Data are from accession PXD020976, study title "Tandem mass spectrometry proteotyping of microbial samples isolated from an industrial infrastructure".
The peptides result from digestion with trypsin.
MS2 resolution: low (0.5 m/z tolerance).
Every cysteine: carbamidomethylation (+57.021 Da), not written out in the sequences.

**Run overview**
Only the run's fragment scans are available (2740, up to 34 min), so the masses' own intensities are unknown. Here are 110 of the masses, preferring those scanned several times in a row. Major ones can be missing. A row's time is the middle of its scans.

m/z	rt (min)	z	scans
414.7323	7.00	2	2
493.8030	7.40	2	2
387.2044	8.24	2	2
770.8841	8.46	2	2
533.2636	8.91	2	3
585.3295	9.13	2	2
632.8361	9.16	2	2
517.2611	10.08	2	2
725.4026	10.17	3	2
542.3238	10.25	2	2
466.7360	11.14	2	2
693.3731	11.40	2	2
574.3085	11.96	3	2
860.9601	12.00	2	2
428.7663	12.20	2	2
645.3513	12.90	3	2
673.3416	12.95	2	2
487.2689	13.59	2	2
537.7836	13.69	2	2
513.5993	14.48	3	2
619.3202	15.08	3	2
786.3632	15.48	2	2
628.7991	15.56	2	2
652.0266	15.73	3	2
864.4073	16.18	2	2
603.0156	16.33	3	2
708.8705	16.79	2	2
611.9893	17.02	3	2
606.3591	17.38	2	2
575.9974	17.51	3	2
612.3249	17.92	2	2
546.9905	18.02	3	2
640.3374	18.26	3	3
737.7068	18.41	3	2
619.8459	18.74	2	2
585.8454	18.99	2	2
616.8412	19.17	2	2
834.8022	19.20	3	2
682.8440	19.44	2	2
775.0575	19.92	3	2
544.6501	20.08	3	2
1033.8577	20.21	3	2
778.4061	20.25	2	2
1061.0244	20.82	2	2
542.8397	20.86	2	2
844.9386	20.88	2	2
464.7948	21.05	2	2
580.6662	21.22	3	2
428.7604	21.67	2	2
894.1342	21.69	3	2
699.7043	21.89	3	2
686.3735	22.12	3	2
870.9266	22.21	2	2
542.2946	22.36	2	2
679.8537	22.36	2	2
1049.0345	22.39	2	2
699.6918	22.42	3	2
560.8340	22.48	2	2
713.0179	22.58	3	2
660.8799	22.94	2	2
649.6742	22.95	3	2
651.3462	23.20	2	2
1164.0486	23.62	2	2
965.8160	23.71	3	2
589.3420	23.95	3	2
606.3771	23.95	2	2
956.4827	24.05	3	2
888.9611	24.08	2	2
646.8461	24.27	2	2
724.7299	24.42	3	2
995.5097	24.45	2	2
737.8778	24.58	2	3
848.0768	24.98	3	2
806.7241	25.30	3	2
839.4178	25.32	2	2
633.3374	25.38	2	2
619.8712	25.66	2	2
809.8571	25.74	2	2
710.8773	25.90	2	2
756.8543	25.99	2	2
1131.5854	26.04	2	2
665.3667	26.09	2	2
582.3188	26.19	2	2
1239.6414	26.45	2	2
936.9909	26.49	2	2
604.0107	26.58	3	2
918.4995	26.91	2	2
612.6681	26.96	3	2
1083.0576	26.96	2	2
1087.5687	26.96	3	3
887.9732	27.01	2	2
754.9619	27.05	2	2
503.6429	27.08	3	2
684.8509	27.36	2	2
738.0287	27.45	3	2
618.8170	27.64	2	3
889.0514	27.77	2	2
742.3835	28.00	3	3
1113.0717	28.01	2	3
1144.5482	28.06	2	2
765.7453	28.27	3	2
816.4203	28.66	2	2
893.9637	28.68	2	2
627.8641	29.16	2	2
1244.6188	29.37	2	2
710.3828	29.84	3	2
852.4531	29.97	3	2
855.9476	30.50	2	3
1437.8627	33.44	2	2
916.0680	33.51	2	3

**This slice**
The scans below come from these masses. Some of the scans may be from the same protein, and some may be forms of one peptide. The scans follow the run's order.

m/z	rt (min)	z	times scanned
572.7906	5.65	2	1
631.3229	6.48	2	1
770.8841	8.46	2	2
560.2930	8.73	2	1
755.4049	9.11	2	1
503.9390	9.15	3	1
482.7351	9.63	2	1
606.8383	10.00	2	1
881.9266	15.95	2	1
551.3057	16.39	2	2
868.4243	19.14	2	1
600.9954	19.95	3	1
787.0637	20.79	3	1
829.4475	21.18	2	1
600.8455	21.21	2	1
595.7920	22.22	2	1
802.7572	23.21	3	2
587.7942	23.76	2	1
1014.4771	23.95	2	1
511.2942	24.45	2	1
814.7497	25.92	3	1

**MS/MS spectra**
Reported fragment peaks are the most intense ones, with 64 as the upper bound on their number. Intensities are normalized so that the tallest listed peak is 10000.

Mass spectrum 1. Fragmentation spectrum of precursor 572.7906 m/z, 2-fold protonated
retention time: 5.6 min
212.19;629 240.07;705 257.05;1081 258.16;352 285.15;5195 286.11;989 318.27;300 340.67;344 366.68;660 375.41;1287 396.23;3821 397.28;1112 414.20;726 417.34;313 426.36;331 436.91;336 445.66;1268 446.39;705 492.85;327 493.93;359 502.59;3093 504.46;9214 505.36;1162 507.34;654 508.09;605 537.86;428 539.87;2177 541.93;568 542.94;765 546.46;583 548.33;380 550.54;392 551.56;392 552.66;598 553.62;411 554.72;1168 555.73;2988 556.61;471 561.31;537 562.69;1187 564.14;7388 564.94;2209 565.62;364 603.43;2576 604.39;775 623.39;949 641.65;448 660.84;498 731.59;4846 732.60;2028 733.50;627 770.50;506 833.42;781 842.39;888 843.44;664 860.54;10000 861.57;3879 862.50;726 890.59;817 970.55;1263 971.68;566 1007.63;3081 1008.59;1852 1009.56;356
Top hit: HFEKVEAER
Estimated confidence: firm
Other contenders: n/a
Matched peaks:
212.19;629(unknown) 240.07;705(unknown) 257.05;1081(unknown) 258.16;352(unknown) 285.15;5195(b2) 286.11;989(unknown) 318.27;300(unknown) 340.67;344(unknown) 366.68;660(unknown) 375.41;1287(y3) 396.23;3821(b3-18) 397.28;1112(b3-18 M+1) 414.20;726(b3) 417.34;313(unknown) 426.36;331(unknown) 436.91;336(unknown) 445.66;1268(unknown) 446.39;705(unknown) 492.85;327(unknown) 493.93;359(unknown) 502.59;3093(unknown) 504.46;9214(y4 or y8(2+)) 505.36;1162(unknown) 507.34;654(unknown) 508.09;605(unknown) 537.86;428(unknown) 539.87;2177(unknown) 541.93;568(unknown) 542.94;765(unknown) 546.46;583(unknown) 548.33;380(unknown) 550.54;392(unknown) 551.56;392(unknown) 552.66;598(unknown) 553.62;411(unknown) 554.72;1168(unknown) 555.73;2988(unknown) 556.61;471(unknown) 561.31;537(unknown) 562.69;1187(unknown) 564.14;7388(precursor-18(2+)) 564.94;2209(unknown) 565.62;364(unknown) 603.43;2576(y5) 604.39;775(y5 M+1) 623.39;949(b5-18) 641.65;448(unknown) 660.84;498(unknown) 731.59;4846(y6) 732.60;2028(y6 M+1) 733.50;627(unknown) 770.50;506(b6) 833.42;781(unknown) 842.39;888(unknown) 843.44;664(unknown) 860.54;10000(y7) 861.57;3879(y7 M+1) 862.50;726(unknown) 890.59;817(unknown) 970.55;1263(b8) 971.68;566(b8 M+1) 1007.63;3081(y8) 1008.59;1852(y8 M+1) 1009.56;356(unknown)

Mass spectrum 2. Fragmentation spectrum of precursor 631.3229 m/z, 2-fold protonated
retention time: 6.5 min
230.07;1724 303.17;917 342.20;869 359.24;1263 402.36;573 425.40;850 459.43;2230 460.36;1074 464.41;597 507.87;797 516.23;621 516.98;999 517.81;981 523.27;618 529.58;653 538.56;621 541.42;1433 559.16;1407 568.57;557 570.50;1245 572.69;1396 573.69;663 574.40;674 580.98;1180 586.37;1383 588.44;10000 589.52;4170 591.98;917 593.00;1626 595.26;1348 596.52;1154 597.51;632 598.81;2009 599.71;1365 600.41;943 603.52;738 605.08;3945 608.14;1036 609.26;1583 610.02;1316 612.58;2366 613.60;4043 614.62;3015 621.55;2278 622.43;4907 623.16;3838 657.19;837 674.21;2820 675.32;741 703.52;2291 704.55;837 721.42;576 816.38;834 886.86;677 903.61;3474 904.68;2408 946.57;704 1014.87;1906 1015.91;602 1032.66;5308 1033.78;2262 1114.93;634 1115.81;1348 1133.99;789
Top hit: TQESLDEGVRK
Estimated confidence: firm
Other contenders: n/a
Matched peaks:
230.07;1724(b2) 303.17;917(y2) 342.20;869(b3-17) 359.24;1263(b3) 402.36;573(y3) 425.40;850(unknown) 459.43;2230(y4) 460.36;1074(unknown) 464.41;597(unknown) 507.87;797(y9-18(2+)) 516.23;621(unknown) 516.98;999(y9(2+)) 517.81;981(unknown) 523.27;618(unknown) 529.58;653(unknown) 538.56;621(unknown) 541.42;1433(b5-18) 559.16;1407(unknown) 568.57;557(unknown) 570.50;1245(unknown) 572.69;1396(unknown) 573.69;663(unknown) 574.40;674(unknown) 580.98;1180(y10(2+)) 586.37;1383(unknown) 588.44;10000(y5) 589.52;4170(y5 M+1) 591.98;917(unknown) 593.00;1626(unknown) 595.26;1348(unknown) 596.52;1154(unknown) 597.51;632(unknown) 598.81;2009(unknown) 599.71;1365(unknown) 600.41;943(unknown) 603.52;738(unknown) 605.08;3945(unknown) 608.14;1036(unknown) 609.26;1583(unknown) 610.02;1316(unknown) 612.58;2366(unknown) 613.60;4043(unknown) 614.62;3015(unknown) 621.55;2278(unknown) 622.43;4907(precursor-18(2+)) 623.16;3838(unknown) 657.19;837(unknown) 674.21;2820(unknown) 675.32;741(unknown) 703.52;2291(y6) 704.55;837(y6 M+1) 721.42;576(unknown) 816.38;834(unknown) 886.86;677(unknown) 903.61;3474(y8) 904.68;2408(y8 M+1) 946.57;704(unknown) 1014.87;1906(unknown) 1015.91;602(unknown) 1032.66;5308(y9) 1033.78;2262(y9 M+1) 1114.93;634(unknown) 1115.81;1348(unknown) 1133.99;789(unknown)

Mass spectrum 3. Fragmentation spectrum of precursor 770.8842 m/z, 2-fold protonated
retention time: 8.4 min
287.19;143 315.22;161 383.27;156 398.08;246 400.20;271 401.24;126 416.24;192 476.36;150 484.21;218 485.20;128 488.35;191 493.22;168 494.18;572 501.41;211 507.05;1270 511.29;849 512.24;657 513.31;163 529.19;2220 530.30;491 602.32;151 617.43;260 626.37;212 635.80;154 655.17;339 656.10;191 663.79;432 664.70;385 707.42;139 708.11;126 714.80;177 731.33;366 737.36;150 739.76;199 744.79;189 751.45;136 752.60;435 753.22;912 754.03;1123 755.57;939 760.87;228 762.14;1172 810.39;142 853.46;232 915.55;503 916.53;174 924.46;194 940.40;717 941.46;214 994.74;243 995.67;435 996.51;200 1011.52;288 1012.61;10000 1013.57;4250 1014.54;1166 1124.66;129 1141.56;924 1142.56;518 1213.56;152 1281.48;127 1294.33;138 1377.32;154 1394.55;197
Top hit: LTGQEPPSNENNLK
Estimated confidence: firm
Other contenders: n/a
Matched peaks:
287.19;143(unknown) 315.22;161(unknown) 383.27;156(unknown) 398.08;246(unknown) 400.20;271(b4) 401.24;126(unknown) 416.24;192(unknown) 476.36;150(unknown) 484.21;218(unknown) 485.20;128(unknown) 488.35;191(unknown) 493.22;168(unknown) 494.18;572(unknown) 501.41;211(a5) 507.05;1270(y9(2+)) 511.29;849(b5-18) 512.24;657(unknown) 513.31;163(unknown) 529.19;2220(b5) 530.30;491(b5 M+1) 602.32;151(unknown) 617.43;260(y5) 626.37;212(b6) 635.80;154(unknown) 655.17;339(unknown) 656.10;191(unknown) 663.79;432(y12(2+)) 664.70;385(unknown) 707.42;139(unknown) 708.11;126(unknown) 714.80;177(unknown) 731.33;366(y6) 737.36;150(unknown) 739.76;199(unknown) 744.79;189(unknown) 751.45;136(unknown) 752.60;435(unknown) 753.22;912(unknown) 754.03;1123(unknown) 755.57;939(unknown) 760.87;228(unknown) 762.14;1172(precursor-18(2+)) 810.39;142(unknown) 853.46;232(unknown) 915.55;503(y8) 916.53;174(y8 M+1) 924.46;194(unknown) 940.40;717(unknown) 941.46;214(unknown) 994.74;243(unknown) 995.67;435(y9-17) 996.51;200(y9-17 M+1) 1011.52;288(unknown) 1012.61;10000(y9) 1013.57;4250(y9 M+1) 1014.54;1166(unknown) 1124.66;129(unknown) 1141.56;924(y10) 1142.56;518(y10 M+1) 1213.56;152(unknown) 1281.48;127(unknown) 1294.33;138(unknown) 1377.32;154(unknown) 1394.55;197(unknown)

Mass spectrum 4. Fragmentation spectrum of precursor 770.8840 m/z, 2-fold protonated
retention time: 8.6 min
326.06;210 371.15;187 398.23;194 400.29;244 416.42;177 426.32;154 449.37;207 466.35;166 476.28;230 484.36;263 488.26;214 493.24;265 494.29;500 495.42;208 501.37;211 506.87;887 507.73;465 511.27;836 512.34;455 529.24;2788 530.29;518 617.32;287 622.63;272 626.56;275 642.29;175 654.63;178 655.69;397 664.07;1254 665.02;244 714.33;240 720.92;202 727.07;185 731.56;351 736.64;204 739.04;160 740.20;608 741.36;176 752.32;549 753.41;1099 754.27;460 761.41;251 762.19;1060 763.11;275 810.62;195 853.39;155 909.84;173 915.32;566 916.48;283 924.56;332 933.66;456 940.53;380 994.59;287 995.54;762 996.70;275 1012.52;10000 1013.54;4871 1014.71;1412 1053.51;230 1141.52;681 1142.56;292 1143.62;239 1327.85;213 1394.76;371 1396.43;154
Same precursor as scan 3 and at about the same time. The peaks in common include scan 3's b5, y5, y6, y8, y9, y9(2+), y10 and y12(2+).
Top hit: LTGQEPPSNENNLK
Estimated confidence: firm
Other contenders: n/a
Matched peaks:
326.06;210(unknown) 371.15;187(unknown) 398.23;194(unknown) 400.29;244(b4) 416.42;177(unknown) 426.32;154(unknown) 449.37;207(unknown) 466.35;166(unknown) 476.28;230(unknown) 484.36;263(unknown) 488.26;214(y4) 493.24;265(unknown) 494.29;500(unknown) 495.42;208(unknown) 501.37;211(a5) 506.87;887(y9(2+)) 507.73;465(unknown) 511.27;836(b5-18) 512.34;455(unknown) 529.24;2788(b5) 530.29;518(b5 M+1) 617.32;287(y5) 622.63;272(unknown) 626.56;275(unknown) 642.29;175(unknown) 654.63;178(unknown) 655.69;397(unknown) 664.07;1254(y12(2+)) 665.02;244(unknown) 714.33;240(unknown) 720.92;202(unknown) 727.07;185(unknown) 731.56;351(y6) 736.64;204(unknown) 739.04;160(unknown) 740.20;608(unknown) 741.36;176(unknown) 752.32;549(unknown) 753.41;1099(unknown) 754.27;460(unknown) 761.41;251(unknown) 762.19;1060(precursor-18(2+)) 763.11;275(unknown) 810.62;195(unknown) 853.39;155(unknown) 909.84;173(unknown) 915.32;566(y8) 916.48;283(y8 M+1) 924.56;332(b9) 933.66;456(unknown) 940.53;380(unknown) 994.59;287(y9-18) 995.54;762(y9-17) 996.70;275(y9-17 M+1) 1012.52;10000(y9) 1013.54;4871(y9 M+1) 1014.71;1412(unknown) 1053.51;230(b10) 1141.52;681(y10) 1142.56;292(y10 M+1) 1143.62;239(unknown) 1327.85;213(unknown) 1394.76;371(b13) 1396.43;154(unknown)

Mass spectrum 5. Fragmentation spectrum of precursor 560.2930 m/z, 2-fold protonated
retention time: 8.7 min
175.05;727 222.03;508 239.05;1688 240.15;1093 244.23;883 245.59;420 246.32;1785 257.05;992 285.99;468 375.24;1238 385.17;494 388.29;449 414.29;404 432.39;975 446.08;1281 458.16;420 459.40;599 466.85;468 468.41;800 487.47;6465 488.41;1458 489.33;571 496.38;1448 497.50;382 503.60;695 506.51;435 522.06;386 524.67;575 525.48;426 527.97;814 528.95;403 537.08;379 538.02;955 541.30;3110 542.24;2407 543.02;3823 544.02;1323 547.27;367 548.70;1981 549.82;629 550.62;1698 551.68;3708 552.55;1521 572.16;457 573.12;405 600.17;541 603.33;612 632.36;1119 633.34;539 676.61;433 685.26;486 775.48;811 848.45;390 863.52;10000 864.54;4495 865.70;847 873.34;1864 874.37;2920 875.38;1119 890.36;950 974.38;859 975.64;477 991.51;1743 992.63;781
Top hit: KQPYDLEAR
Estimated confidence: firm
Other contenders: n/a
Matched peaks:
175.05;727(y1) 222.03;508(unknown) 239.05;1688(b2-18) 240.15;1093(unknown) 244.23;883(unknown) 245.59;420(unknown) 246.32;1785(y2) 257.05;992(b2) 285.99;468(unknown) 375.24;1238(y3) 385.17;494(unknown) 388.29;449(unknown) 414.29;404(unknown) 432.39;975(y7(2+)) 446.08;1281(unknown) 458.16;420(unknown) 459.40;599(unknown) 466.85;468(unknown) 468.41;800(unknown) 487.47;6465(y8-18(2+)) 488.41;1458(unknown) 489.33;571(unknown) 496.38;1448(y8(2+)) 497.50;382(unknown) 503.60;695(unknown) 506.51;435(unknown) 522.06;386(unknown) 524.67;575(unknown) 525.48;426(unknown) 527.97;814(unknown) 528.95;403(unknown) 537.08;379(unknown) 538.02;955(unknown) 541.30;3110(unknown) 542.24;2407(unknown) 543.02;3823(unknown) 544.02;1323(unknown) 547.27;367(unknown) 548.70;1981(unknown) 549.82;629(unknown) 550.62;1698(unknown) 551.68;3708(precursor-18(2+)) 552.55;1521(unknown) 572.16;457(unknown) 573.12;405(unknown) 600.17;541(unknown) 603.33;612(y5) 632.36;1119(b5) 633.34;539(b5 M+1) 676.61;433(unknown) 685.26;486(unknown) 775.48;811(unknown) 848.45;390(unknown) 863.52;10000(y7) 864.54;4495(y7 M+1) 865.70;847(unknown) 873.34;1864(unknown) 874.37;2920(b7) 875.38;1119(b7 M+1) 890.36;950(unknown) 974.38;859(unknown) 975.64;477(unknown) 991.51;1743(y8) 992.63;781(y8 M+1)

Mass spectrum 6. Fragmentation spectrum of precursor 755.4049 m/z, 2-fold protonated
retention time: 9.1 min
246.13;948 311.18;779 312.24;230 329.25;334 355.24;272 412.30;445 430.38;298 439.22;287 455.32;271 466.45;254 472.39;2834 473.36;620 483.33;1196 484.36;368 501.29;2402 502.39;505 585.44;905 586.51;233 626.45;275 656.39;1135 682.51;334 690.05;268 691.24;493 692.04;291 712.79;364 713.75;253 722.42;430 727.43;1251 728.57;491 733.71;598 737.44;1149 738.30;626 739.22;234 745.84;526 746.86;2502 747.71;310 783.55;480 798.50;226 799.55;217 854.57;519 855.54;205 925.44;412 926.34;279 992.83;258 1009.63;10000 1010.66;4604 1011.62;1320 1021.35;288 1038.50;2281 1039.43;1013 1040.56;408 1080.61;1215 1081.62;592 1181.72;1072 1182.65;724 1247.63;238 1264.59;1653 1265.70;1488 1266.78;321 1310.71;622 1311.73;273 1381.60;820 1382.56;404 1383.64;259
Top hit: KAEAAPNAATLPEAR
Estimated confidence: good
Other contenders: n/a
Matched peaks:
246.13;948(y2) 311.18;779(b3-18) 312.24;230(unknown) 329.25;334(b3) 355.24;272(unknown) 412.30;445(unknown) 430.38;298(unknown) 439.22;287(unknown) 455.32;271(unknown) 466.45;254(unknown) 472.39;2834(y4) 473.36;620(y4 M+1) 483.33;1196(unknown) 484.36;368(unknown) 501.29;2402(unknown) 502.39;505(unknown) 585.44;905(y5) 586.51;233(y5 M+1) 626.45;275(unknown) 656.39;1135(unknown) 682.51;334(unknown) 690.05;268(unknown) 691.24;493(unknown) 692.04;291(unknown) 712.79;364(unknown) 713.75;253(unknown) 722.42;430(unknown) 727.43;1251(unknown) 728.57;491(unknown) 733.71;598(unknown) 737.44;1149(unknown) 738.30;626(unknown) 739.22;234(unknown) 745.84;526(unknown) 746.86;2502(unknown) 747.71;310(unknown) 783.55;480(unknown) 798.50;226(unknown) 799.55;217(unknown) 854.57;519(unknown) 855.54;205(unknown) 925.44;412(unknown) 926.34;279(unknown) 992.83;258(unknown) 1009.63;10000(unknown) 1010.66;4604(unknown) 1011.62;1320(unknown) 1021.35;288(unknown) 1038.50;2281(b11) 1039.43;1013(unknown) 1040.56;408(unknown) 1080.61;1215(unknown) 1081.62;592(unknown) 1181.72;1072(y12) 1182.65;724(y12 M+1) 1247.63;238(b13-17) 1264.59;1653(b13) 1265.70;1488(b13 M+1) 1266.78;321(unknown) 1310.71;622(y13) 1311.73;273(y13 M+1) 1381.60;820(y14) 1382.56;404(y14 M+1) 1383.64;259(unknown)

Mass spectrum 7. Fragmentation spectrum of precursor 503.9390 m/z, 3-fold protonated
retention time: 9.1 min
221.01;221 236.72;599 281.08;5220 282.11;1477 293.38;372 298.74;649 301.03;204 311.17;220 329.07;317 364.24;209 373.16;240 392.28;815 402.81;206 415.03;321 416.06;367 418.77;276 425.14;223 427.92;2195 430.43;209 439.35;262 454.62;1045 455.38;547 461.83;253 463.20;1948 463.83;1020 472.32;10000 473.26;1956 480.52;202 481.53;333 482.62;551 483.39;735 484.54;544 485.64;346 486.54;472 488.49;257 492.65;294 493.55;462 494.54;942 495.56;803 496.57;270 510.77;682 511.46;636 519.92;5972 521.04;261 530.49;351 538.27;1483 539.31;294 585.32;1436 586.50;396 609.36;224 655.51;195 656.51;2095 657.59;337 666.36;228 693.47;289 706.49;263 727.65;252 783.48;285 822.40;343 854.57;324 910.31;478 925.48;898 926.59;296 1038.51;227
The same neutral mass as scan 6, in a different charge state and at about the same time. The peaks in common include that scan's b3, b11, y4 and y5.
Top hit: KAEAAPNAATLPEAR
Estimated confidence: good
Other contenders: n/a
Matched peaks:
221.01;221(unknown) 236.72;599(unknown) 281.08;5220(unknown) 282.11;1477(unknown) 293.38;372(unknown) 298.74;649(unknown) 301.03;204(unknown) 311.17;220(b3-18) 329.07;317(b3) 364.24;209(unknown) 373.16;240(unknown) 392.28;815(unknown) 402.81;206(unknown) 415.03;321(unknown) 416.06;367(unknown) 418.77;276(unknown) 425.14;223(unknown) 427.92;2195(unknown) 430.43;209(unknown) 439.35;262(unknown) 454.62;1045(b10-18(2+) or b10-17(2+)) 455.38;547(unknown) 461.83;253(unknown) 463.20;1948(unknown) 463.83;1020(unknown) 472.32;10000(y4) 473.26;1956(y4 M+1) 480.52;202(unknown) 481.53;333(unknown) 482.62;551(unknown) 483.39;735(unknown) 484.54;544(unknown) 485.64;346(unknown) 486.54;472(unknown) 488.49;257(unknown) 492.65;294(unknown) 493.55;462(unknown) 494.54;942(unknown) 495.56;803(unknown) 496.57;270(unknown) 510.77;682(unknown) 511.46;636(unknown) 519.92;5972(b11(2+)) 521.04;261(unknown) 530.49;351(unknown) 538.27;1483(unknown) 539.31;294(unknown) 585.32;1436(y5) 586.50;396(y5 M+1) 609.36;224(unknown) 655.51;195(unknown) 656.51;2095(unknown) 657.59;337(unknown) 666.36;228(unknown) 693.47;289(unknown) 706.49;263(unknown) 727.65;252(unknown) 783.48;285(unknown) 822.40;343(unknown) 854.57;324(unknown) 910.31;478(unknown) 925.48;898(b10) 926.59;296(b10 M+1) 1038.51;227(b11)

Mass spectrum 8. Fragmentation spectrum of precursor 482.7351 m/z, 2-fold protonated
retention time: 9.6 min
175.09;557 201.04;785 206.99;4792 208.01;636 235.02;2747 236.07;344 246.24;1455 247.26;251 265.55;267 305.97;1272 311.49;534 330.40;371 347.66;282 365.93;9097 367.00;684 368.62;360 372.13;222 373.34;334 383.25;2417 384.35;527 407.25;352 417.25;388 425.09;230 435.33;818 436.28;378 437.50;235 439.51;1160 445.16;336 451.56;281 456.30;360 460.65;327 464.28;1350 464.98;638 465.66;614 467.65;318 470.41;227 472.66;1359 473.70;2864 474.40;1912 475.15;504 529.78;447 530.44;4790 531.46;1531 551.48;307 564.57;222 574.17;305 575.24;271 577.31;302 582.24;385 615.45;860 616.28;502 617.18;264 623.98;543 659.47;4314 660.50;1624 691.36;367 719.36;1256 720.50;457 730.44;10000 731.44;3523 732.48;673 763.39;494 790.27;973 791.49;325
Top hit: SFAEFHAR
Estimated confidence: firm
Other contenders: n/a
Matched peaks:
175.09;557(y1) 201.04;785(unknown) 206.99;4792(a2) 208.01;636(unknown) 235.02;2747(b2) 236.07;344(unknown) 246.24;1455(y2) 247.26;251(unknown) 265.55;267(unknown) 305.97;1272(b3) 311.49;534(unknown) 330.40;371(unknown) 347.66;282(unknown) 365.93;9097(y6(2+)) 367.00;684(unknown) 368.62;360(unknown) 372.13;222(unknown) 373.34;334(unknown) 383.25;2417(y3) 384.35;527(y3 M+1) 407.25;352(unknown) 417.25;388(b4-18) 425.09;230(unknown) 435.33;818(b4) 436.28;378(unknown) 437.50;235(unknown) 439.51;1160(y7(2+)) 445.16;336(unknown) 451.56;281(unknown) 456.30;360(unknown) 460.65;327(unknown) 464.28;1350(unknown) 464.98;638(unknown) 465.66;614(unknown) 467.65;318(unknown) 470.41;227(unknown) 472.66;1359(unknown) 473.70;2864(precursor-18(2+)) 474.40;1912(unknown) 475.15;504(unknown) 529.78;447(unknown) 530.44;4790(y4) 531.46;1531(y4 M+1) 551.48;307(unknown) 564.57;222(unknown) 574.17;305(unknown) 575.24;271(unknown) 577.31;302(unknown) 582.24;385(b5) 615.45;860(unknown) 616.28;502(unknown) 617.18;264(unknown) 623.98;543(unknown) 659.47;4314(y5) 660.50;1624(y5 M+1) 691.36;367(unknown) 719.36;1256(b6) 720.50;457(b6 M+1) 730.44;10000(y6) 731.44;3523(y6 M+1) 732.48;673(unknown) 763.39;494(unknown) 790.27;973(b7) 791.49;325(unknown)

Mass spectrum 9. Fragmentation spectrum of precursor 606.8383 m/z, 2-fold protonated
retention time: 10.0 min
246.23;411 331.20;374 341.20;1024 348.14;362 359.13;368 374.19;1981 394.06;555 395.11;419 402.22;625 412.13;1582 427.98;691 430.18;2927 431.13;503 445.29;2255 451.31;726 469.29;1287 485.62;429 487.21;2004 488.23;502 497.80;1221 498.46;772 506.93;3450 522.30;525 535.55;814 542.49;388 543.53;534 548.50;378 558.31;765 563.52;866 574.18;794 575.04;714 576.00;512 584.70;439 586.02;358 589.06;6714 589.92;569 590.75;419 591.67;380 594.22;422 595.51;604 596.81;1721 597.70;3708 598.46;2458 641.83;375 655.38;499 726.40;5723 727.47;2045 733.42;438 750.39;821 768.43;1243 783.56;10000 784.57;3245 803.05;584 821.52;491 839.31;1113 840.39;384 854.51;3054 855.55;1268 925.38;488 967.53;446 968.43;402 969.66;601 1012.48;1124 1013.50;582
Top hit: VTSAAGPAIAGAAR
Estimated confidence: firm
Other contenders: n/a
Matched peaks:
246.23;411(y2) 331.20;374(a4) 341.20;1024(b4-18) 348.14;362(unknown) 359.13;368(b4) 374.19;1981(y4) 394.06;555(unknown) 395.11;419(unknown) 402.22;625(a5) 412.13;1582(b5-18) 427.98;691(unknown) 430.18;2927(b5) 431.13;503(b5 M+1) 445.29;2255(y5) 451.31;726(unknown) 469.29;1287(b6-18) 485.62;429(unknown) 487.21;2004(b6) 488.23;502(b6 M+1) 497.80;1221(y12-18(2+)) 498.46;772(unknown) 506.93;3450(y12(2+)) 522.30;525(unknown) 535.55;814(unknown) 542.49;388(unknown) 543.53;534(unknown) 548.50;378(unknown) 558.31;765(y6) 563.52;866(unknown) 574.18;794(unknown) 575.04;714(unknown) 576.00;512(unknown) 584.70;439(unknown) 586.02;358(unknown) 589.06;6714(unknown) 589.92;569(unknown) 590.75;419(unknown) 591.67;380(unknown) 594.22;422(unknown) 595.51;604(unknown) 596.81;1721(unknown) 597.70;3708(precursor-18(2+)) 598.46;2458(unknown) 641.83;375(unknown) 655.38;499(b8) 726.40;5723(y8) 727.47;2045(y8 M+1) 733.42;438(unknown) 750.39;821(b9-18) 768.43;1243(b9) 783.56;10000(y9) 784.57;3245(y9 M+1) 803.05;584(unknown) 821.52;491(b10-18) 839.31;1113(b10) 840.39;384(b10 M+1) 854.51;3054(y10) 855.55;1268(y10 M+1) 925.38;488(unknown) 967.53;446(b12) 968.43;402(unknown) 969.66;601(unknown) 1012.48;1124(y12) 1013.50;582(y12 M+1)

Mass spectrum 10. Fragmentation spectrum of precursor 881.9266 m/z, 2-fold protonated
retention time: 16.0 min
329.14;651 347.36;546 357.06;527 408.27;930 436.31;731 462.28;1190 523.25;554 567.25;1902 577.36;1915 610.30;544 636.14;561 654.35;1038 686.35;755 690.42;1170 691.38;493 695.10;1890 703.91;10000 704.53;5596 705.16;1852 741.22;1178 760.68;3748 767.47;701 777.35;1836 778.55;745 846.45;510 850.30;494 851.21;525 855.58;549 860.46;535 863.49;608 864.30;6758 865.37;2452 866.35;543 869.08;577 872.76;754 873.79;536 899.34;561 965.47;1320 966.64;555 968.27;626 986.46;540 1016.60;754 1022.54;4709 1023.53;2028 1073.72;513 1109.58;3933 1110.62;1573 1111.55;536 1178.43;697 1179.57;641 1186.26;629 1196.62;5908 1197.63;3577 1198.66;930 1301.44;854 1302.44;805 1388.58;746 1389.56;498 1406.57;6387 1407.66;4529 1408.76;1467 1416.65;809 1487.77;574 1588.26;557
Top hit: AGDLPISSGTSSLDDATR
Estimated confidence: firm
Other contenders: n/a
Matched peaks:
329.14;651(unknown) 347.36;546(y3) 357.06;527(b4) 408.27;930(unknown) 436.31;731(b5-18) 462.28;1190(y4) 523.25;554(unknown) 567.25;1902(b6) 577.36;1915(y5) 610.30;544(unknown) 636.14;561(unknown) 654.35;1038(b7) 686.35;755(unknown) 690.42;1170(y6) 691.38;493(y6 M+1) 695.10;1890(y14-18(2+)) 703.91;10000(y14(2+)) 704.53;5596(unknown) 705.16;1852(unknown) 741.22;1178(b8) 760.68;3748(y15(2+)) 767.47;701(unknown) 777.35;1836(y7) 778.55;745(unknown) 846.45;510(unknown) 850.30;494(unknown) 851.21;525(unknown) 855.58;549(unknown) 860.46;535(unknown) 863.49;608(unknown) 864.30;6758(y8) 865.37;2452(y8 M+1) 866.35;543(unknown) 869.08;577(unknown) 872.76;754(unknown) 873.79;536(unknown) 899.34;561(b10) 965.47;1320(y9) 966.64;555(y9 M+1) 968.27;626(unknown) 986.46;540(b11) 1016.60;754(unknown) 1022.54;4709(y10) 1023.53;2028(y10 M+1) 1073.72;513(b12) 1109.58;3933(y11) 1110.62;1573(y11 M+1) 1111.55;536(unknown) 1178.43;697(y12-18) 1179.57;641(unknown) 1186.26;629(unknown) 1196.62;5908(y12) 1197.63;3577(y12 M+1) 1198.66;930(unknown) 1301.44;854(b14) 1302.44;805(b14 M+1) 1388.58;746(unknown) 1389.56;498(unknown) 1406.57;6387(y14) 1407.66;4529(y14 M+1) 1408.76;1467(unknown) 1416.65;809(b15) 1487.77;574(b16) 1588.26;557(unknown)

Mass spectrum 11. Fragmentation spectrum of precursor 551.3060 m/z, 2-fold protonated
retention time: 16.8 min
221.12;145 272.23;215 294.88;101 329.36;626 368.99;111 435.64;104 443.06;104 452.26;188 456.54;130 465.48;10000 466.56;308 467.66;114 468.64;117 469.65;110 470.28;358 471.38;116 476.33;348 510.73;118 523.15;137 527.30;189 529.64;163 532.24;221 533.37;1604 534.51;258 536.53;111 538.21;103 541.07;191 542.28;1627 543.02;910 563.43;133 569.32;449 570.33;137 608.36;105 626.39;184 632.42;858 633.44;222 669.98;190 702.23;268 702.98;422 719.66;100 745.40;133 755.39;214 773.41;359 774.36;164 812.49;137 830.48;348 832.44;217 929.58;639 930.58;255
Top hit: ATPSLVGFGPR
Estimated confidence: firm
Other contenders: n/a
Matched peaks:
221.12;145(unknown) 272.23;215(y2) 294.88;101(unknown) 329.36;626(unknown) 368.99;111(unknown) 435.64;104(unknown) 443.06;104(unknown) 452.26;188(unknown) 456.54;130(unknown) 465.48;10000(y9(2+)) 466.56;308(unknown) 467.66;114(unknown) 468.64;117(unknown) 469.65;110(unknown) 470.28;358(b5) 471.38;116(b5 M+1) 476.33;348(y4) 510.73;118(unknown) 523.15;137(unknown) 527.30;189(unknown) 529.64;163(unknown) 532.24;221(unknown) 533.37;1604(y5) 534.51;258(y5 M+1) 536.53;111(unknown) 538.21;103(unknown) 541.07;191(unknown) 542.28;1627(precursor-18(2+)) 543.02;910(unknown) 563.43;133(unknown) 569.32;449(b6) 570.33;137(b6 M+1) 608.36;105(unknown) 626.39;184(unknown) 632.42;858(y6) 633.44;222(y6 M+1) 669.98;190(unknown) 702.23;268(unknown) 702.98;422(unknown) 719.66;100(unknown) 745.40;133(unknown) 755.39;214(b8-18) 773.41;359(b8) 774.36;164(b8 M+1) 812.49;137(unknown) 830.48;348(b9) 832.44;217(y8) 929.58;639(y9) 930.58;255(y9 M+1)

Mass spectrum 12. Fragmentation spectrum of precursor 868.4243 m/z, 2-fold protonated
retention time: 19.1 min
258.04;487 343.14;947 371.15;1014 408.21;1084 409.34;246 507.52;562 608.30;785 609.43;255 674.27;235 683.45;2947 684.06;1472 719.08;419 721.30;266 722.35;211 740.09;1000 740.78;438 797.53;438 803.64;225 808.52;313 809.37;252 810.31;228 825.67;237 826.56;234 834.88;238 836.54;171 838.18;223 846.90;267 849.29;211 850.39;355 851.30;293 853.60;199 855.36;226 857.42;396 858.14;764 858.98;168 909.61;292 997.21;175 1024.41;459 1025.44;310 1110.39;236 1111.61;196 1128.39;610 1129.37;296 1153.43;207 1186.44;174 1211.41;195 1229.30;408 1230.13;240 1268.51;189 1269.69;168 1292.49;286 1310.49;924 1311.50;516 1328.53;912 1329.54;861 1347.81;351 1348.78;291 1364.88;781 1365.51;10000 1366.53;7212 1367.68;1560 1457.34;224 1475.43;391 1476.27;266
Top hit: AADIPDEDTSLTVFNK
Estimated confidence: firm
Other contenders: n/a
Matched peaks:
258.04;487(b3) 343.14;947(a4) 371.15;1014(b4) 408.21;1084(y3) 409.34;246(y3 M+1) 507.52;562(unknown) 608.30;785(y5) 609.43;255(y5 M+1) 674.27;235(unknown) 683.45;2947(y12(2+)) 684.06;1472(unknown) 719.08;419(unknown) 721.30;266(y6) 722.35;211(unknown) 740.09;1000(y13(2+)) 740.78;438(unknown) 797.53;438(y14(2+)) 803.64;225(unknown) 808.52;313(y7) 809.37;252(unknown) 810.31;228(unknown) 825.67;237(unknown) 826.56;234(unknown) 834.88;238(unknown) 836.54;171(unknown) 838.18;223(unknown) 846.90;267(unknown) 849.29;211(unknown) 850.39;355(unknown) 851.30;293(unknown) 853.60;199(unknown) 855.36;226(unknown) 857.42;396(unknown) 858.14;764(unknown) 858.98;168(unknown) 909.61;292(unknown) 997.21;175(unknown) 1024.41;459(y9) 1025.44;310(y9 M+1) 1110.39;236(b11-18) 1111.61;196(unknown) 1128.39;610(b11) 1129.37;296(b11 M+1) 1153.43;207(y10) 1186.44;174(unknown) 1211.41;195(b12-18) 1229.30;408(unknown) 1230.13;240(unknown) 1268.51;189(y11) 1269.69;168(y11 M+1) 1292.49;286(unknown) 1310.49;924(b13-18) 1311.50;516(b13-18 M+1) 1328.53;912(b13) 1329.54;861(b13 M+1) 1347.81;351(unknown) 1348.78;291(unknown) 1364.88;781(unknown) 1365.51;10000(y12) 1366.53;7212(y12 M+1) 1367.68;1560(unknown) 1457.34;224(unknown) 1475.43;391(unknown) 1476.27;266(unknown)

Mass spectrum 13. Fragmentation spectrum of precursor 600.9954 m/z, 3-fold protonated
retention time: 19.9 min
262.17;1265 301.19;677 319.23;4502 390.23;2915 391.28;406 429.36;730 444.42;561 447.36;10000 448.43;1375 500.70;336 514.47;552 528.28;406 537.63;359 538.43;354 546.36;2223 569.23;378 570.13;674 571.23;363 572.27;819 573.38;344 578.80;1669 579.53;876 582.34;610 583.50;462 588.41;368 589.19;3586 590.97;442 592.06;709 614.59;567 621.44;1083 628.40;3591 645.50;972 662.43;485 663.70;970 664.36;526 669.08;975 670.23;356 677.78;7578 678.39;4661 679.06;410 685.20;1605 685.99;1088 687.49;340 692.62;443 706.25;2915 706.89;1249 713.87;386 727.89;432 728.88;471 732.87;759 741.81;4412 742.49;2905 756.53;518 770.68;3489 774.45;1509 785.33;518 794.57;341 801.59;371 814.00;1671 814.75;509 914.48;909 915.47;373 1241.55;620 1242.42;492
Top hit: LTKEDIDIVEVVGAGSR
Estimated confidence: firm
Other contenders: n/a
Matched peaks:
262.17;1265(y2) 301.19;677(y3-18) 319.23;4502(y3) 390.23;2915(y4) 391.28;406(y4 M+1) 429.36;730(unknown) 444.42;561(unknown) 447.36;10000(y5) 448.43;1375(y5 M+1) 500.70;336(unknown) 514.47;552(b9(2+)) 528.28;406(y6-18) 537.63;359(unknown) 538.43;354(unknown) 546.36;2223(y6) 569.23;378(unknown) 570.13;674(unknown) 571.23;363(unknown) 572.27;819(unknown) 573.38;344(unknown) 578.80;1669(b10(2+)) 579.53;876(unknown) 582.34;610(unknown) 583.50;462(unknown) 588.41;368(unknown) 589.19;3586(unknown) 590.97;442(unknown) 592.06;709(unknown) 614.59;567(unknown) 621.44;1083(unknown) 628.40;3591(b11(2+)) 645.50;972(y7) 662.43;485(unknown) 663.70;970(unknown) 664.36;526(unknown) 669.08;975(b12-18(2+)) 670.23;356(unknown) 677.78;7578(b12(2+)) 678.39;4661(unknown) 679.06;410(unknown) 685.20;1605(unknown) 685.99;1088(unknown) 687.49;340(unknown) 692.62;443(unknown) 706.25;2915(b13(2+)) 706.89;1249(unknown) 713.87;386(unknown) 727.89;432(unknown) 728.88;471(unknown) 732.87;759(unknown) 741.81;4412(b14(2+)) 742.49;2905(unknown) 756.53;518(unknown) 770.68;3489(b15(2+)) 774.45;1509(y8) 785.33;518(unknown) 794.57;341(unknown) 801.59;371(unknown) 814.00;1671(b16(2+)) 814.75;509(unknown) 914.48;909(unknown) 915.47;373(unknown) 1241.55;620(unknown) 1242.42;492(unknown)

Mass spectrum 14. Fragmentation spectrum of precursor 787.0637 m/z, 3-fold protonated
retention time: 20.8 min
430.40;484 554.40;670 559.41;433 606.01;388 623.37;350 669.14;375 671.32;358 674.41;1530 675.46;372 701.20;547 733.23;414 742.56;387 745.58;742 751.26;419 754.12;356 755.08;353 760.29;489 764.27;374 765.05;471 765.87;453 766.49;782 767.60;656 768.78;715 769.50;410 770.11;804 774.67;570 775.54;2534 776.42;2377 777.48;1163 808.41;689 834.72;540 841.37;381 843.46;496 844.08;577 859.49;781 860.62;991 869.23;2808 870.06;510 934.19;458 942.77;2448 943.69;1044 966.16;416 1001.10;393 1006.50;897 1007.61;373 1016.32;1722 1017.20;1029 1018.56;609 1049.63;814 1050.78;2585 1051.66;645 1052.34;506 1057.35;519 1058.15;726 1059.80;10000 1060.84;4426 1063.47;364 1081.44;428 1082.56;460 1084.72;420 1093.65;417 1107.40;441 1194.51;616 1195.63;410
Top hit: LQSFFGKPLSFTM(ox)NADEAIAR
Estimated confidence: firm
Other contenders: n/a
Matched peaks:
430.40;484(unknown) 554.40;670(y10(2+)) 559.41;433(y5) 606.01;388(unknown) 623.37;350(b5) 669.14;375(unknown) 671.32;358(y12(2+)) 674.41;1530(y6) 675.46;372(y6 M+1) 701.20;547(unknown) 733.23;414(unknown) 742.56;387(unknown) 745.58;742(y7) 751.26;419(unknown) 754.12;356(unknown) 755.08;353(unknown) 760.29;489(unknown) 764.27;374(unknown) 765.05;471(unknown) 765.87;453(unknown) 766.49;782(unknown) 767.60;656(unknown) 768.78;715(unknown) 769.50;410(unknown) 770.11;804(unknown) 774.67;570(unknown) 775.54;2534(unknown) 776.42;2377(unknown) 777.48;1163(unknown) 808.41;689(unknown) 834.72;540(unknown) 841.37;381(unknown) 843.46;496(b15(2+)) 844.08;577(unknown) 859.49;781(y8) 860.62;991(unknown) 869.23;2808(y16(2+)) 870.06;510(unknown) 934.19;458(unknown) 942.77;2448(y17(2+)) 943.69;1044(unknown) 966.16;416(unknown) 1001.10;393(b18(2+)) 1006.50;897(y9) 1007.61;373(y9 M+1) 1016.32;1722(y18(2+)) 1017.20;1029(unknown) 1018.56;609(b9) 1049.63;814(unknown) 1050.78;2585(y19-18(2+)) 1051.66;645(unknown) 1052.34;506(unknown) 1057.35;519(unknown) 1058.15;726(unknown) 1059.80;10000(y19(2+)) 1060.84;4426(unknown) 1063.47;364(unknown) 1081.44;428(unknown) 1082.56;460(unknown) 1084.72;420(unknown) 1093.65;417(unknown) 1107.40;441(unknown) 1194.51;616(unknown) 1195.63;410(unknown)

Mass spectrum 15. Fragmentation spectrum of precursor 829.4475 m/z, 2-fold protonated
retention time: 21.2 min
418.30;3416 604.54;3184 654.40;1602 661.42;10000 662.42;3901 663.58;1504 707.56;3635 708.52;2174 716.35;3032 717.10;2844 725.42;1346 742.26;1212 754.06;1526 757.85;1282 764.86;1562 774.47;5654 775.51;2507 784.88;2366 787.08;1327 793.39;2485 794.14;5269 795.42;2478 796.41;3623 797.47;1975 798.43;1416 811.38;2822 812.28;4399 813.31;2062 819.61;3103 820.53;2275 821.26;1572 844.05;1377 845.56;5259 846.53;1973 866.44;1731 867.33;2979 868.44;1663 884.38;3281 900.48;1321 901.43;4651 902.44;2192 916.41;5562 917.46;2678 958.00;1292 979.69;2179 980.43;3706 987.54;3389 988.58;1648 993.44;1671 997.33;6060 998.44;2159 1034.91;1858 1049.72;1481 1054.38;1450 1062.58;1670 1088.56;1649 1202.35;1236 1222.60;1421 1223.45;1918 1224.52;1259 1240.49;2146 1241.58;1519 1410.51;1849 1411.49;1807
Top hit: LINDNTAAALGWGITK
Estimated confidence: firm
Other contenders: n/a
Matched peaks:
418.30;3416(y4) 604.54;3184(y5) 654.40;1602(b6-17) 661.42;10000(y6) 662.42;3901(y6 M+1) 663.58;1504(unknown) 707.56;3635(unknown) 708.52;2174(unknown) 716.35;3032(y14(2+)) 717.10;2844(unknown) 725.42;1346(b7-17) 742.26;1212(b7) 754.06;1526(unknown) 757.85;1282(unknown) 764.86;1562(unknown) 774.47;5654(y7) 775.51;2507(y7 M+1) 784.88;2366(unknown) 787.08;1327(unknown) 793.39;2485(unknown) 794.14;5269(unknown) 795.42;2478(b8-18) 796.41;3623(unknown) 797.47;1975(unknown) 798.43;1416(unknown) 811.38;2822(unknown) 812.28;4399(unknown) 813.31;2062(unknown) 819.61;3103(unknown) 820.53;2275(unknown) 821.26;1572(unknown) 844.05;1377(unknown) 845.56;5259(y8) 846.53;1973(y8 M+1) 866.44;1731(b9-18) 867.33;2979(unknown) 868.44;1663(unknown) 884.38;3281(b9) 900.48;1321(unknown) 901.43;4651(unknown) 902.44;2192(unknown) 916.41;5562(y9) 917.46;2678(y9 M+1) 958.00;1292(unknown) 979.69;2179(unknown) 980.43;3706(unknown) 987.54;3389(y10) 988.58;1648(y10 M+1) 993.44;1671(unknown) 997.33;6060(b10) 998.44;2159(b10 M+1) 1034.91;1858(unknown) 1049.72;1481(unknown) 1054.38;1450(b11) 1062.58;1670(unknown) 1088.56;1649(y11) 1202.35;1236(unknown) 1222.60;1421(b12-18) 1223.45;1918(unknown) 1224.52;1259(unknown) 1240.49;2146(b12) 1241.58;1519(b12 M+1) 1410.51;1849(unknown) 1411.49;1807(unknown)

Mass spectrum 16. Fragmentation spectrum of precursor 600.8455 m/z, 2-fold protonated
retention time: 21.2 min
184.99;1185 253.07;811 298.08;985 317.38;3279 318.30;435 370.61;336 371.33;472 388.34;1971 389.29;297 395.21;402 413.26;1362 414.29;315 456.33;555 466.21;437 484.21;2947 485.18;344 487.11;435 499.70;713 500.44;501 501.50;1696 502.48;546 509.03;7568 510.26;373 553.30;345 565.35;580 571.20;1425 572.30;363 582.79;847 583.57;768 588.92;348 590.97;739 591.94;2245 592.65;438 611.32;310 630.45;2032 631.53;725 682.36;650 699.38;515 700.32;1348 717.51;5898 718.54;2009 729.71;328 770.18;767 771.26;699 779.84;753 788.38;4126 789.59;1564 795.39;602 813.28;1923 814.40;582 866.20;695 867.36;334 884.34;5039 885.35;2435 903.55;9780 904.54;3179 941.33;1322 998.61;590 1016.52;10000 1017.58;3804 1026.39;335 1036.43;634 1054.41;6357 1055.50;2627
Top hit: ALLDASELAGLK
Estimated confidence: firm
Other contenders: n/a
Matched peaks:
184.99;1185(b2) 253.07;811(unknown) 298.08;985(b3) 317.38;3279(y3) 318.30;435(unknown) 370.61;336(unknown) 371.33;472(y4-17) 388.34;1971(y4) 389.29;297(y4 M+1) 395.21;402(b4-18) 413.26;1362(b4) 414.29;315(b4 M+1) 456.33;555(a5) 466.21;437(b5-18) 484.21;2947(b5) 485.18;344(b5 M+1) 487.11;435(unknown) 499.70;713(unknown) 500.44;501(unknown) 501.50;1696(y5) 502.48;546(y5 M+1) 509.03;7568(y10(2+)) 510.26;373(unknown) 553.30;345(b6-18) 565.35;580(y11(2+)) 571.20;1425(b6) 572.30;363(b6 M+1) 582.79;847(unknown) 583.57;768(unknown) 588.92;348(unknown) 590.97;739(unknown) 591.94;2245(precursor-18(2+)) 592.65;438(unknown) 611.32;310(unknown) 630.45;2032(y6) 631.53;725(y6 M+1) 682.36;650(b7-18) 699.38;515(y7-18) 700.32;1348(b7) 717.51;5898(y7) 718.54;2009(y7 M+1) 729.71;328(unknown) 770.18;767(unknown) 771.26;699(unknown) 779.84;753(unknown) 788.38;4126(y8) 789.59;1564(unknown) 795.39;602(b8-18) 813.28;1923(b8) 814.40;582(b8 M+1) 866.20;695(unknown) 867.36;334(unknown) 884.34;5039(b9) 885.35;2435(b9 M+1) 903.55;9780(y9) 904.54;3179(y9 M+1) 941.33;1322(b10) 998.61;590(y10-18) 1016.52;10000(y10) 1017.58;3804(y10 M+1) 1026.39;335(unknown) 1036.43;634(b11-18) 1054.41;6357(b11) 1055.50;2627(b11 M+1)

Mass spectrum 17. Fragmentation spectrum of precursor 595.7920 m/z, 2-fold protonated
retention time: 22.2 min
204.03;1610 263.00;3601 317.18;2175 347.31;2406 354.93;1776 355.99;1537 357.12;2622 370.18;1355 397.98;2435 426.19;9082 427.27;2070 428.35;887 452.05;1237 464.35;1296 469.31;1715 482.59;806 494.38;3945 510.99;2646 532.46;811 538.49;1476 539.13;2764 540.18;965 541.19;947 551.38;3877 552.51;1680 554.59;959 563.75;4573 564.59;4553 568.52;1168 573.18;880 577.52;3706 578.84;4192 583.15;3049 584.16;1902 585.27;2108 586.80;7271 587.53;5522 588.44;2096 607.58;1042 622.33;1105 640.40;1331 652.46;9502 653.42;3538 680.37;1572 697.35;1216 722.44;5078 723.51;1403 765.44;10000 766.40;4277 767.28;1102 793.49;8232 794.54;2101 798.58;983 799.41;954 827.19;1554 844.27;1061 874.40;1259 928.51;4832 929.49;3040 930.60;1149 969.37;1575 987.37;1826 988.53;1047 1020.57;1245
Top hit: M(ox)DYLTSFLGK
Estimated confidence: firm
Other contenders: n/a
Matched peaks:
204.03;1610(y2) 263.00;3601(b2) 317.18;2175(y3) 347.31;2406(unknown) 354.93;1776(unknown) 355.99;1537(unknown) 357.12;2622(unknown) 370.18;1355(unknown) 397.98;2435(unknown) 426.19;9082(b3) 427.27;2070(b3 M+1) 428.35;887(unknown) 452.05;1237(unknown) 464.35;1296(y4) 469.31;1715(unknown) 482.59;806(unknown) 494.38;3945(unknown) 510.99;2646(unknown) 532.46;811(unknown) 538.49;1476(unknown) 539.13;2764(b4) 540.18;965(b4 M+1) 541.19;947(unknown) 551.38;3877(y5) 552.51;1680(y5 M+1) 554.59;959(unknown) 563.75;4573(unknown) 564.59;4553(unknown) 568.52;1168(unknown) 573.18;880(unknown) 577.52;3706(unknown) 578.84;4192(unknown) 583.15;3049(unknown) 584.16;1902(unknown) 585.27;2108(unknown) 586.80;7271(precursor-18(2+)) 587.53;5522(unknown) 588.44;2096(unknown) 607.58;1042(unknown) 622.33;1105(b5-18) 640.40;1331(b5) 652.46;9502(y6) 653.42;3538(y6 M+1) 680.37;1572(unknown) 697.35;1216(unknown) 722.44;5078(unknown) 723.51;1403(unknown) 765.44;10000(y7) 766.40;4277(y7 M+1) 767.28;1102(unknown) 793.49;8232(unknown) 794.54;2101(unknown) 798.58;983(unknown) 799.41;954(unknown) 827.19;1554(unknown) 844.27;1061(unknown) 874.40;1259(b7) 928.51;4832(y8) 929.49;3040(y8 M+1) 930.60;1149(unknown) 969.37;1575(b8-18) 987.37;1826(b8) 988.53;1047(b8 M+1) 1020.57;1245(unknown)

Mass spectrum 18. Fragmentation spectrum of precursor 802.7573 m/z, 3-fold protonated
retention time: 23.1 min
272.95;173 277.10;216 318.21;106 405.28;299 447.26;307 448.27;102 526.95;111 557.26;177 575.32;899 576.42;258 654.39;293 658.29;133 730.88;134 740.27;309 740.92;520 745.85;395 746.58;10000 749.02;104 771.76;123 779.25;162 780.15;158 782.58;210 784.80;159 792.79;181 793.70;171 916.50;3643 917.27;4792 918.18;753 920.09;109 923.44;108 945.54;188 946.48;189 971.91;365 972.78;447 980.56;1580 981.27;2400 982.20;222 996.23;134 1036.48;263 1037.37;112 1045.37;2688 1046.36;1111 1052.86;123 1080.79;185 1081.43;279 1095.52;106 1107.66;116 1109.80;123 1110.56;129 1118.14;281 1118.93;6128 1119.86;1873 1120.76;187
Top hit: none found

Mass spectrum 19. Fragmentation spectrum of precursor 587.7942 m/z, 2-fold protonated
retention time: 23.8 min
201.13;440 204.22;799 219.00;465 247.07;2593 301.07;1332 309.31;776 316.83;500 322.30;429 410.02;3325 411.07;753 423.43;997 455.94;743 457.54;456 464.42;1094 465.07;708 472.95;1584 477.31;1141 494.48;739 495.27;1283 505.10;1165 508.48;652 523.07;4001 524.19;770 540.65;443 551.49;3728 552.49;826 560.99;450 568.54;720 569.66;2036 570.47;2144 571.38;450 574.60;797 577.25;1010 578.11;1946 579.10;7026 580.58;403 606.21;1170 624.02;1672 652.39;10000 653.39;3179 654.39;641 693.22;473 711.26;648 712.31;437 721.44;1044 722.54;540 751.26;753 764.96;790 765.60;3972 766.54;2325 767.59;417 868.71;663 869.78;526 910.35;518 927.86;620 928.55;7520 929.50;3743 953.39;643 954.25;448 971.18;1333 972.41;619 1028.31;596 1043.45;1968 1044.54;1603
Against scan 17, this peptide measures about 16.00 Da lighter. The peaks in common include scan 17's y2, y4, y5, y6, y7 and y8. Moved by the same mass: that scan's b2 to 247.07, b3 to 410.02, b4 to 523.07, b5 to 624.02.
Top hit: MDYLTSFLGK
Estimated confidence: firm
Other contenders: n/a
Matched peaks:
201.13;440(unknown) 204.22;799(y2) 219.00;465(a2) 247.07;2593(b2) 301.07;1332(unknown) 309.31;776(unknown) 316.83;500(unknown) 322.30;429(unknown) 410.02;3325(b3) 411.07;753(b3 M+1) 423.43;997(unknown) 455.94;743(unknown) 457.54;456(unknown) 464.42;1094(y4) 465.07;708(unknown) 472.95;1584(unknown) 477.31;1141(unknown) 494.48;739(unknown) 495.27;1283(a4) 505.10;1165(b4-18) 508.48;652(unknown) 523.07;4001(b4) 524.19;770(b4 M+1) 540.65;443(unknown) 551.49;3728(y5) 552.49;826(y5 M+1) 560.99;450(unknown) 568.54;720(unknown) 569.66;2036(unknown) 570.47;2144(unknown) 571.38;450(unknown) 574.60;797(unknown) 577.25;1010(unknown) 578.11;1946(unknown) 579.10;7026(precursor-18(2+)) 580.58;403(unknown) 606.21;1170(b5-18) 624.02;1672(b5) 652.39;10000(y6) 653.39;3179(y6 M+1) 654.39;641(unknown) 693.22;473(b6-18) 711.26;648(b6) 712.31;437(unknown) 721.44;1044(unknown) 722.54;540(unknown) 751.26;753(unknown) 764.96;790(unknown) 765.60;3972(y7) 766.54;2325(y7 M+1) 767.59;417(unknown) 868.71;663(unknown) 869.78;526(unknown) 910.35;518(y8-18) 927.86;620(unknown) 928.55;7520(y8) 929.50;3743(y8 M+1) 953.39;643(b8-18) 954.25;448(b8-18 M+1) 971.18;1333(unknown) 972.41;619(unknown) 1028.31;596(b9) 1043.45;1968(y9) 1044.54;1603(y9 M+1)

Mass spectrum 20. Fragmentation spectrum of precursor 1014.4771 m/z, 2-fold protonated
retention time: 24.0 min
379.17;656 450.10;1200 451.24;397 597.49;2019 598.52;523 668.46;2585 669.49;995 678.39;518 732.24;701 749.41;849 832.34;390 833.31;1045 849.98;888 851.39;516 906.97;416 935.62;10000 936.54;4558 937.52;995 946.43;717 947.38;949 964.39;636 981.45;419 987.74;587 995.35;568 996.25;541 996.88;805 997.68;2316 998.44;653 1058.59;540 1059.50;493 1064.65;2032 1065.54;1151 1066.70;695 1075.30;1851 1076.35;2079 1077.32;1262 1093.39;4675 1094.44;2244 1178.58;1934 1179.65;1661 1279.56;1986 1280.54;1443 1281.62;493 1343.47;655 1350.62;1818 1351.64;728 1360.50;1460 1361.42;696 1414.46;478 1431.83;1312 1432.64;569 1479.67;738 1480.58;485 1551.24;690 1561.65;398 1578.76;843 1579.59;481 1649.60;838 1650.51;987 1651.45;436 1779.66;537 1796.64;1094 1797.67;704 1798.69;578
Top hit: NTDFAEATNEPGLAFAFGR
Estimated confidence: firm
Other contenders: n/a
Matched peaks:
379.17;656(y3) 450.10;1200(y4 or a4) 451.24;397(unknown) 597.49;2019(y5) 598.52;523(y5 M+1) 668.46;2585(y6) 669.49;995(y6 M+1) 678.39;518(b6) 732.24;701(b7-17) 749.41;849(b7) 832.34;390(b8-18) 833.31;1045(b8-17) 849.98;888(unknown) 851.39;516(unknown) 906.97;416(y17(2+)) 935.62;10000(y9) 936.54;4558(y9 M+1) 937.52;995(unknown) 946.43;717(b9-18) 947.38;949(b9-17) 964.39;636(b9) 981.45;419(unknown) 987.74;587(unknown) 995.35;568(unknown) 996.25;541(unknown) 996.88;805(unknown) 997.68;2316(unknown) 998.44;653(unknown) 1058.59;540(unknown) 1059.50;493(unknown) 1064.65;2032(y10) 1065.54;1151(y10 M+1) 1066.70;695(unknown) 1075.30;1851(b10-18) 1076.35;2079(b10-17) 1077.32;1262(b10-17 M+1) 1093.39;4675(b10) 1094.44;2244(b10 M+1) 1178.58;1934(y11) 1179.65;1661(y11 M+1) 1279.56;1986(y12) 1280.54;1443(y12 M+1) 1281.62;493(unknown) 1343.47;655(b13-17) 1350.62;1818(y13) 1351.64;728(y13 M+1) 1360.50;1460(b13) 1361.42;696(b13 M+1) 1414.46;478(b14-17) 1431.83;1312(b14) 1432.64;569(b14 M+1) 1479.67;738(y14) 1480.58;485(y14 M+1) 1551.24;690(unknown) 1561.65;398(b15-17) 1578.76;843(b15) 1579.59;481(b15 M+1) 1649.60;838(b16) 1650.51;987(b16 M+1) 1651.45;436(unknown) 1779.66;537(b17-17) 1796.64;1094(b17) 1797.67;704(b17 M+1) 1798.69;578(unknown)

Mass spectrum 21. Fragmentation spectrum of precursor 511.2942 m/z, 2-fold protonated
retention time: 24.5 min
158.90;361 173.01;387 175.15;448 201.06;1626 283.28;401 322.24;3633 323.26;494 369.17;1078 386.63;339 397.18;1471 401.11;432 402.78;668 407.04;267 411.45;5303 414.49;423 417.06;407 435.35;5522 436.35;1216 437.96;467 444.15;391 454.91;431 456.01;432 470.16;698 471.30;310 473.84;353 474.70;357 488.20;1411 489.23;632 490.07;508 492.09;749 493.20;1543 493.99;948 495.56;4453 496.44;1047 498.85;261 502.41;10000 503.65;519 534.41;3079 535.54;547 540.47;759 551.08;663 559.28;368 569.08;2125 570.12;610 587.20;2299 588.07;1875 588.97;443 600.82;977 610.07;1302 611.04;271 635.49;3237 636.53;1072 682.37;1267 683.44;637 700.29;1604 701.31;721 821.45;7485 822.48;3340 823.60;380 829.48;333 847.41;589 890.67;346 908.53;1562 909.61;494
Top hit: ISWTVLFR
Estimated confidence: firm
Other contenders: n/a
Matched peaks:
158.90;361(unknown) 173.01;387(a2) 175.15;448(y1) 201.06;1626(b2) 283.28;401(unknown) 322.24;3633(y2) 323.26;494(unknown) 369.17;1078(b3-18) 386.63;339(unknown) 397.18;1471(unknown) 401.11;432(unknown) 402.78;668(unknown) 407.04;267(unknown) 411.45;5303(y6(2+)) 414.49;423(unknown) 417.06;407(unknown) 435.35;5522(y3) 436.35;1216(y3 M+1) 437.96;467(unknown) 444.15;391(unknown) 454.91;431(unknown) 456.01;432(unknown) 470.16;698(b4-18) 471.30;310(unknown) 473.84;353(unknown) 474.70;357(unknown) 488.20;1411(b4) 489.23;632(b4 M+1) 490.07;508(unknown) 492.09;749(unknown) 493.20;1543(unknown) 493.99;948(unknown) 495.56;4453(unknown) 496.44;1047(unknown) 498.85;261(unknown) 502.41;10000(precursor-18(2+)) 503.65;519(unknown) 534.41;3079(y4) 535.54;547(y4 M+1) 540.47;759(unknown) 551.08;663(unknown) 559.28;368(unknown) 569.08;2125(unknown) 570.12;610(unknown) 587.20;2299(b5) 588.07;1875(unknown) 588.97;443(unknown) 600.82;977(unknown) 610.07;1302(unknown) 611.04;271(unknown) 635.49;3237(y5) 636.53;1072(y5 M+1) 682.37;1267(b6-18) 683.44;637(b6-18 M+1) 700.29;1604(b6) 701.31;721(b6 M+1) 821.45;7485(y6) 822.48;3340(y6 M+1) 823.60;380(unknown) 829.48;333(b7-18) 847.41;589(b7) 890.67;346(unknown) 908.53;1562(y7) 909.61;494(y7 M+1)

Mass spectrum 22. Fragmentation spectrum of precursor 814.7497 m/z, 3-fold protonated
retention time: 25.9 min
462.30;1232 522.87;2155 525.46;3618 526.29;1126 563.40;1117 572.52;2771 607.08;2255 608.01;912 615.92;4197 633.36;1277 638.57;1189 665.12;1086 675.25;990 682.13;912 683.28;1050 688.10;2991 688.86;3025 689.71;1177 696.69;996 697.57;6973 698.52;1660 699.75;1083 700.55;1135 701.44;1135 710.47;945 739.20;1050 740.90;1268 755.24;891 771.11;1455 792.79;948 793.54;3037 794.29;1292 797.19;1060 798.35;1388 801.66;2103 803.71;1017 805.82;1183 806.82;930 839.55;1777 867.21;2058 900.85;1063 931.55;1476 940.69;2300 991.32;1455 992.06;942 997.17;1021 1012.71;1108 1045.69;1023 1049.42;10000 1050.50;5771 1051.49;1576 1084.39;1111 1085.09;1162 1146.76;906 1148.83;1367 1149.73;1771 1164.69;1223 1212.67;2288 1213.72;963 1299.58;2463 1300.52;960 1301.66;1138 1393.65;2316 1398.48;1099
Top hit: VRDFAVQDIVSYPIEFTWEK
Estimated confidence: firm
Other contenders: n/a
Matched peaks:
462.30;1232(y3) 522.87;2155(b9(2+)) 525.46;3618(y8(2+)) 526.29;1126(unknown) 563.40;1117(y4 or b10-18(2+)) 572.52;2771(b10(2+)) 607.08;2255(b11-18(2+) or y9(2+)) 608.01;912(unknown) 615.92;4197(b11(2+)) 633.36;1277(unknown) 638.57;1189(unknown) 665.12;1086(unknown) 675.25;990(unknown) 682.13;912(unknown) 683.28;1050(unknown) 688.10;2991(unknown) 688.86;3025(unknown) 689.71;1177(unknown) 696.69;996(unknown) 697.57;6973(b12(2+)) 698.52;1660(unknown) 699.75;1083(unknown) 700.55;1135(unknown) 701.44;1135(unknown) 710.47;945(y5) 739.20;1050(unknown) 740.90;1268(unknown) 755.24;891(unknown) 771.11;1455(unknown) 792.79;948(unknown) 793.54;3037(b14-18(2+)) 794.29;1292(unknown) 797.19;1060(unknown) 798.35;1388(b7-18) 801.66;2103(unknown) 803.71;1017(unknown) 805.82;1183(unknown) 806.82;930(unknown) 839.55;1777(y6) 867.21;2058(b15(2+)) 900.85;1063(unknown) 931.55;1476(b8) 940.69;2300(b16(2+)) 991.32;1455(b17(2+)) 992.06;942(unknown) 997.17;1021(unknown) 1012.71;1108(unknown) 1045.69;1023(unknown) 1049.42;10000(y8) 1050.50;5771(y8 M+1) 1051.49;1576(unknown) 1084.39;1111(b18(2+)) 1085.09;1162(unknown) 1146.76;906(unknown) 1148.83;1367(b19(2+)) 1149.73;1771(unknown) 1164.69;1223(unknown) 1212.67;2288(y9) 1213.72;963(y9 M+1) 1299.58;2463(y10) 1300.52;960(y10 M+1) 1301.66;1138(unknown) 1393.65;2316(b12) 1398.48;1099(unknown)

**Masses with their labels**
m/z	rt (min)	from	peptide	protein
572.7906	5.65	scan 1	HFEKVEAER	Heat shock protein (A0A168JST3)
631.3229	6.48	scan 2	TQESLDEGVRK	Succinate dehydrogenase [ubiquinone] flavoprotein subunit, mitochondrial (A0A162K7G5)
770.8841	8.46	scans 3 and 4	LTGQEPPSNENNLK	Uncharacterized protein (A0A168C0K1)
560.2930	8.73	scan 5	KQPYDLEAR	Heat shock protein (A0A168JST3)
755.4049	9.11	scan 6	KAEAAPNAATLPEAR	Uncharacterized protein (A0A168C0K1)
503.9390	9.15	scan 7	KAEAAPNAATLPEAR	Uncharacterized protein (A0A168C0K1)
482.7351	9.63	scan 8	SFAEFHAR	Uncharacterized protein (A0A168C0K1)
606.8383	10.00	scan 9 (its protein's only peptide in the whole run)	VTSAAGPAIAGAAR	ATP synthase subunit g (A0A168KEE7) (rests on one peptide)
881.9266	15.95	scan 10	AGDLPISSGTSSLDDATR	Heat shock protein (A0A168JST3)
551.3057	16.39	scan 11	ATPSLVGFGPR	Heat shock protein (A0A168JST3)
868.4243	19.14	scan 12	AADIPDEDTSLTVFNK	Heat shock protein (A0A168JST3)
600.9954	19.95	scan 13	LTKEDIDIVEVVGAGSR	Heat shock protein (A0A168JST3)
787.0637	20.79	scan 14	LQSFFGKPLSFTM(ox)NADEAIAR	Heat shock protein (A0A168JST3)
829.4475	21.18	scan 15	LINDNTAAALGWGITK	Heat shock protein (A0A168JST3)
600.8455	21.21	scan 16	ALLDASELAGLK	Heat shock protein (A0A168JST3)
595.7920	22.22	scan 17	M(ox)DYLTSFLGK	Uncharacterized protein (A0A168C0K1)
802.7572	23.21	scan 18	unknown	-
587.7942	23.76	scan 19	MDYLTSFLGK	Uncharacterized protein (A0A168C0K1)
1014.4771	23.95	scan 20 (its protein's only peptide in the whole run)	NTDFAEATNEPGLAFAFGR	Vacuolar protease A (A0A168H5I6) (rests on one peptide)
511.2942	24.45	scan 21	ISWTVLFR	Ribosomal protein L24e (A0A162KIL6)
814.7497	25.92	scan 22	VRDFAVQDIVSYPIEFTWEK	Heat shock protein (A0A168JST3)

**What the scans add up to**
- Scans 1, 5, 10, 11, 12, 13, 14, 15, 16 and 22: 10 peptides of Heat shock protein (LEL_00375, A0A168JST3, Akanthomyces lecanii). These scans cover residues 34-44, 154-165, 169-184, 328-344, 352-372, 387-422, 437-445, 538-555 and 650-658 of its 713 residues.
- Scans 3, 4, 6, 7, 8, 17 and 19: 4 peptides of Uncharacterized protein (LEL_09371, A0A168C0K1, Akanthomyces lecanii). These scans cover residues 24-38, 64-85 and 156-165 of its 169 residues.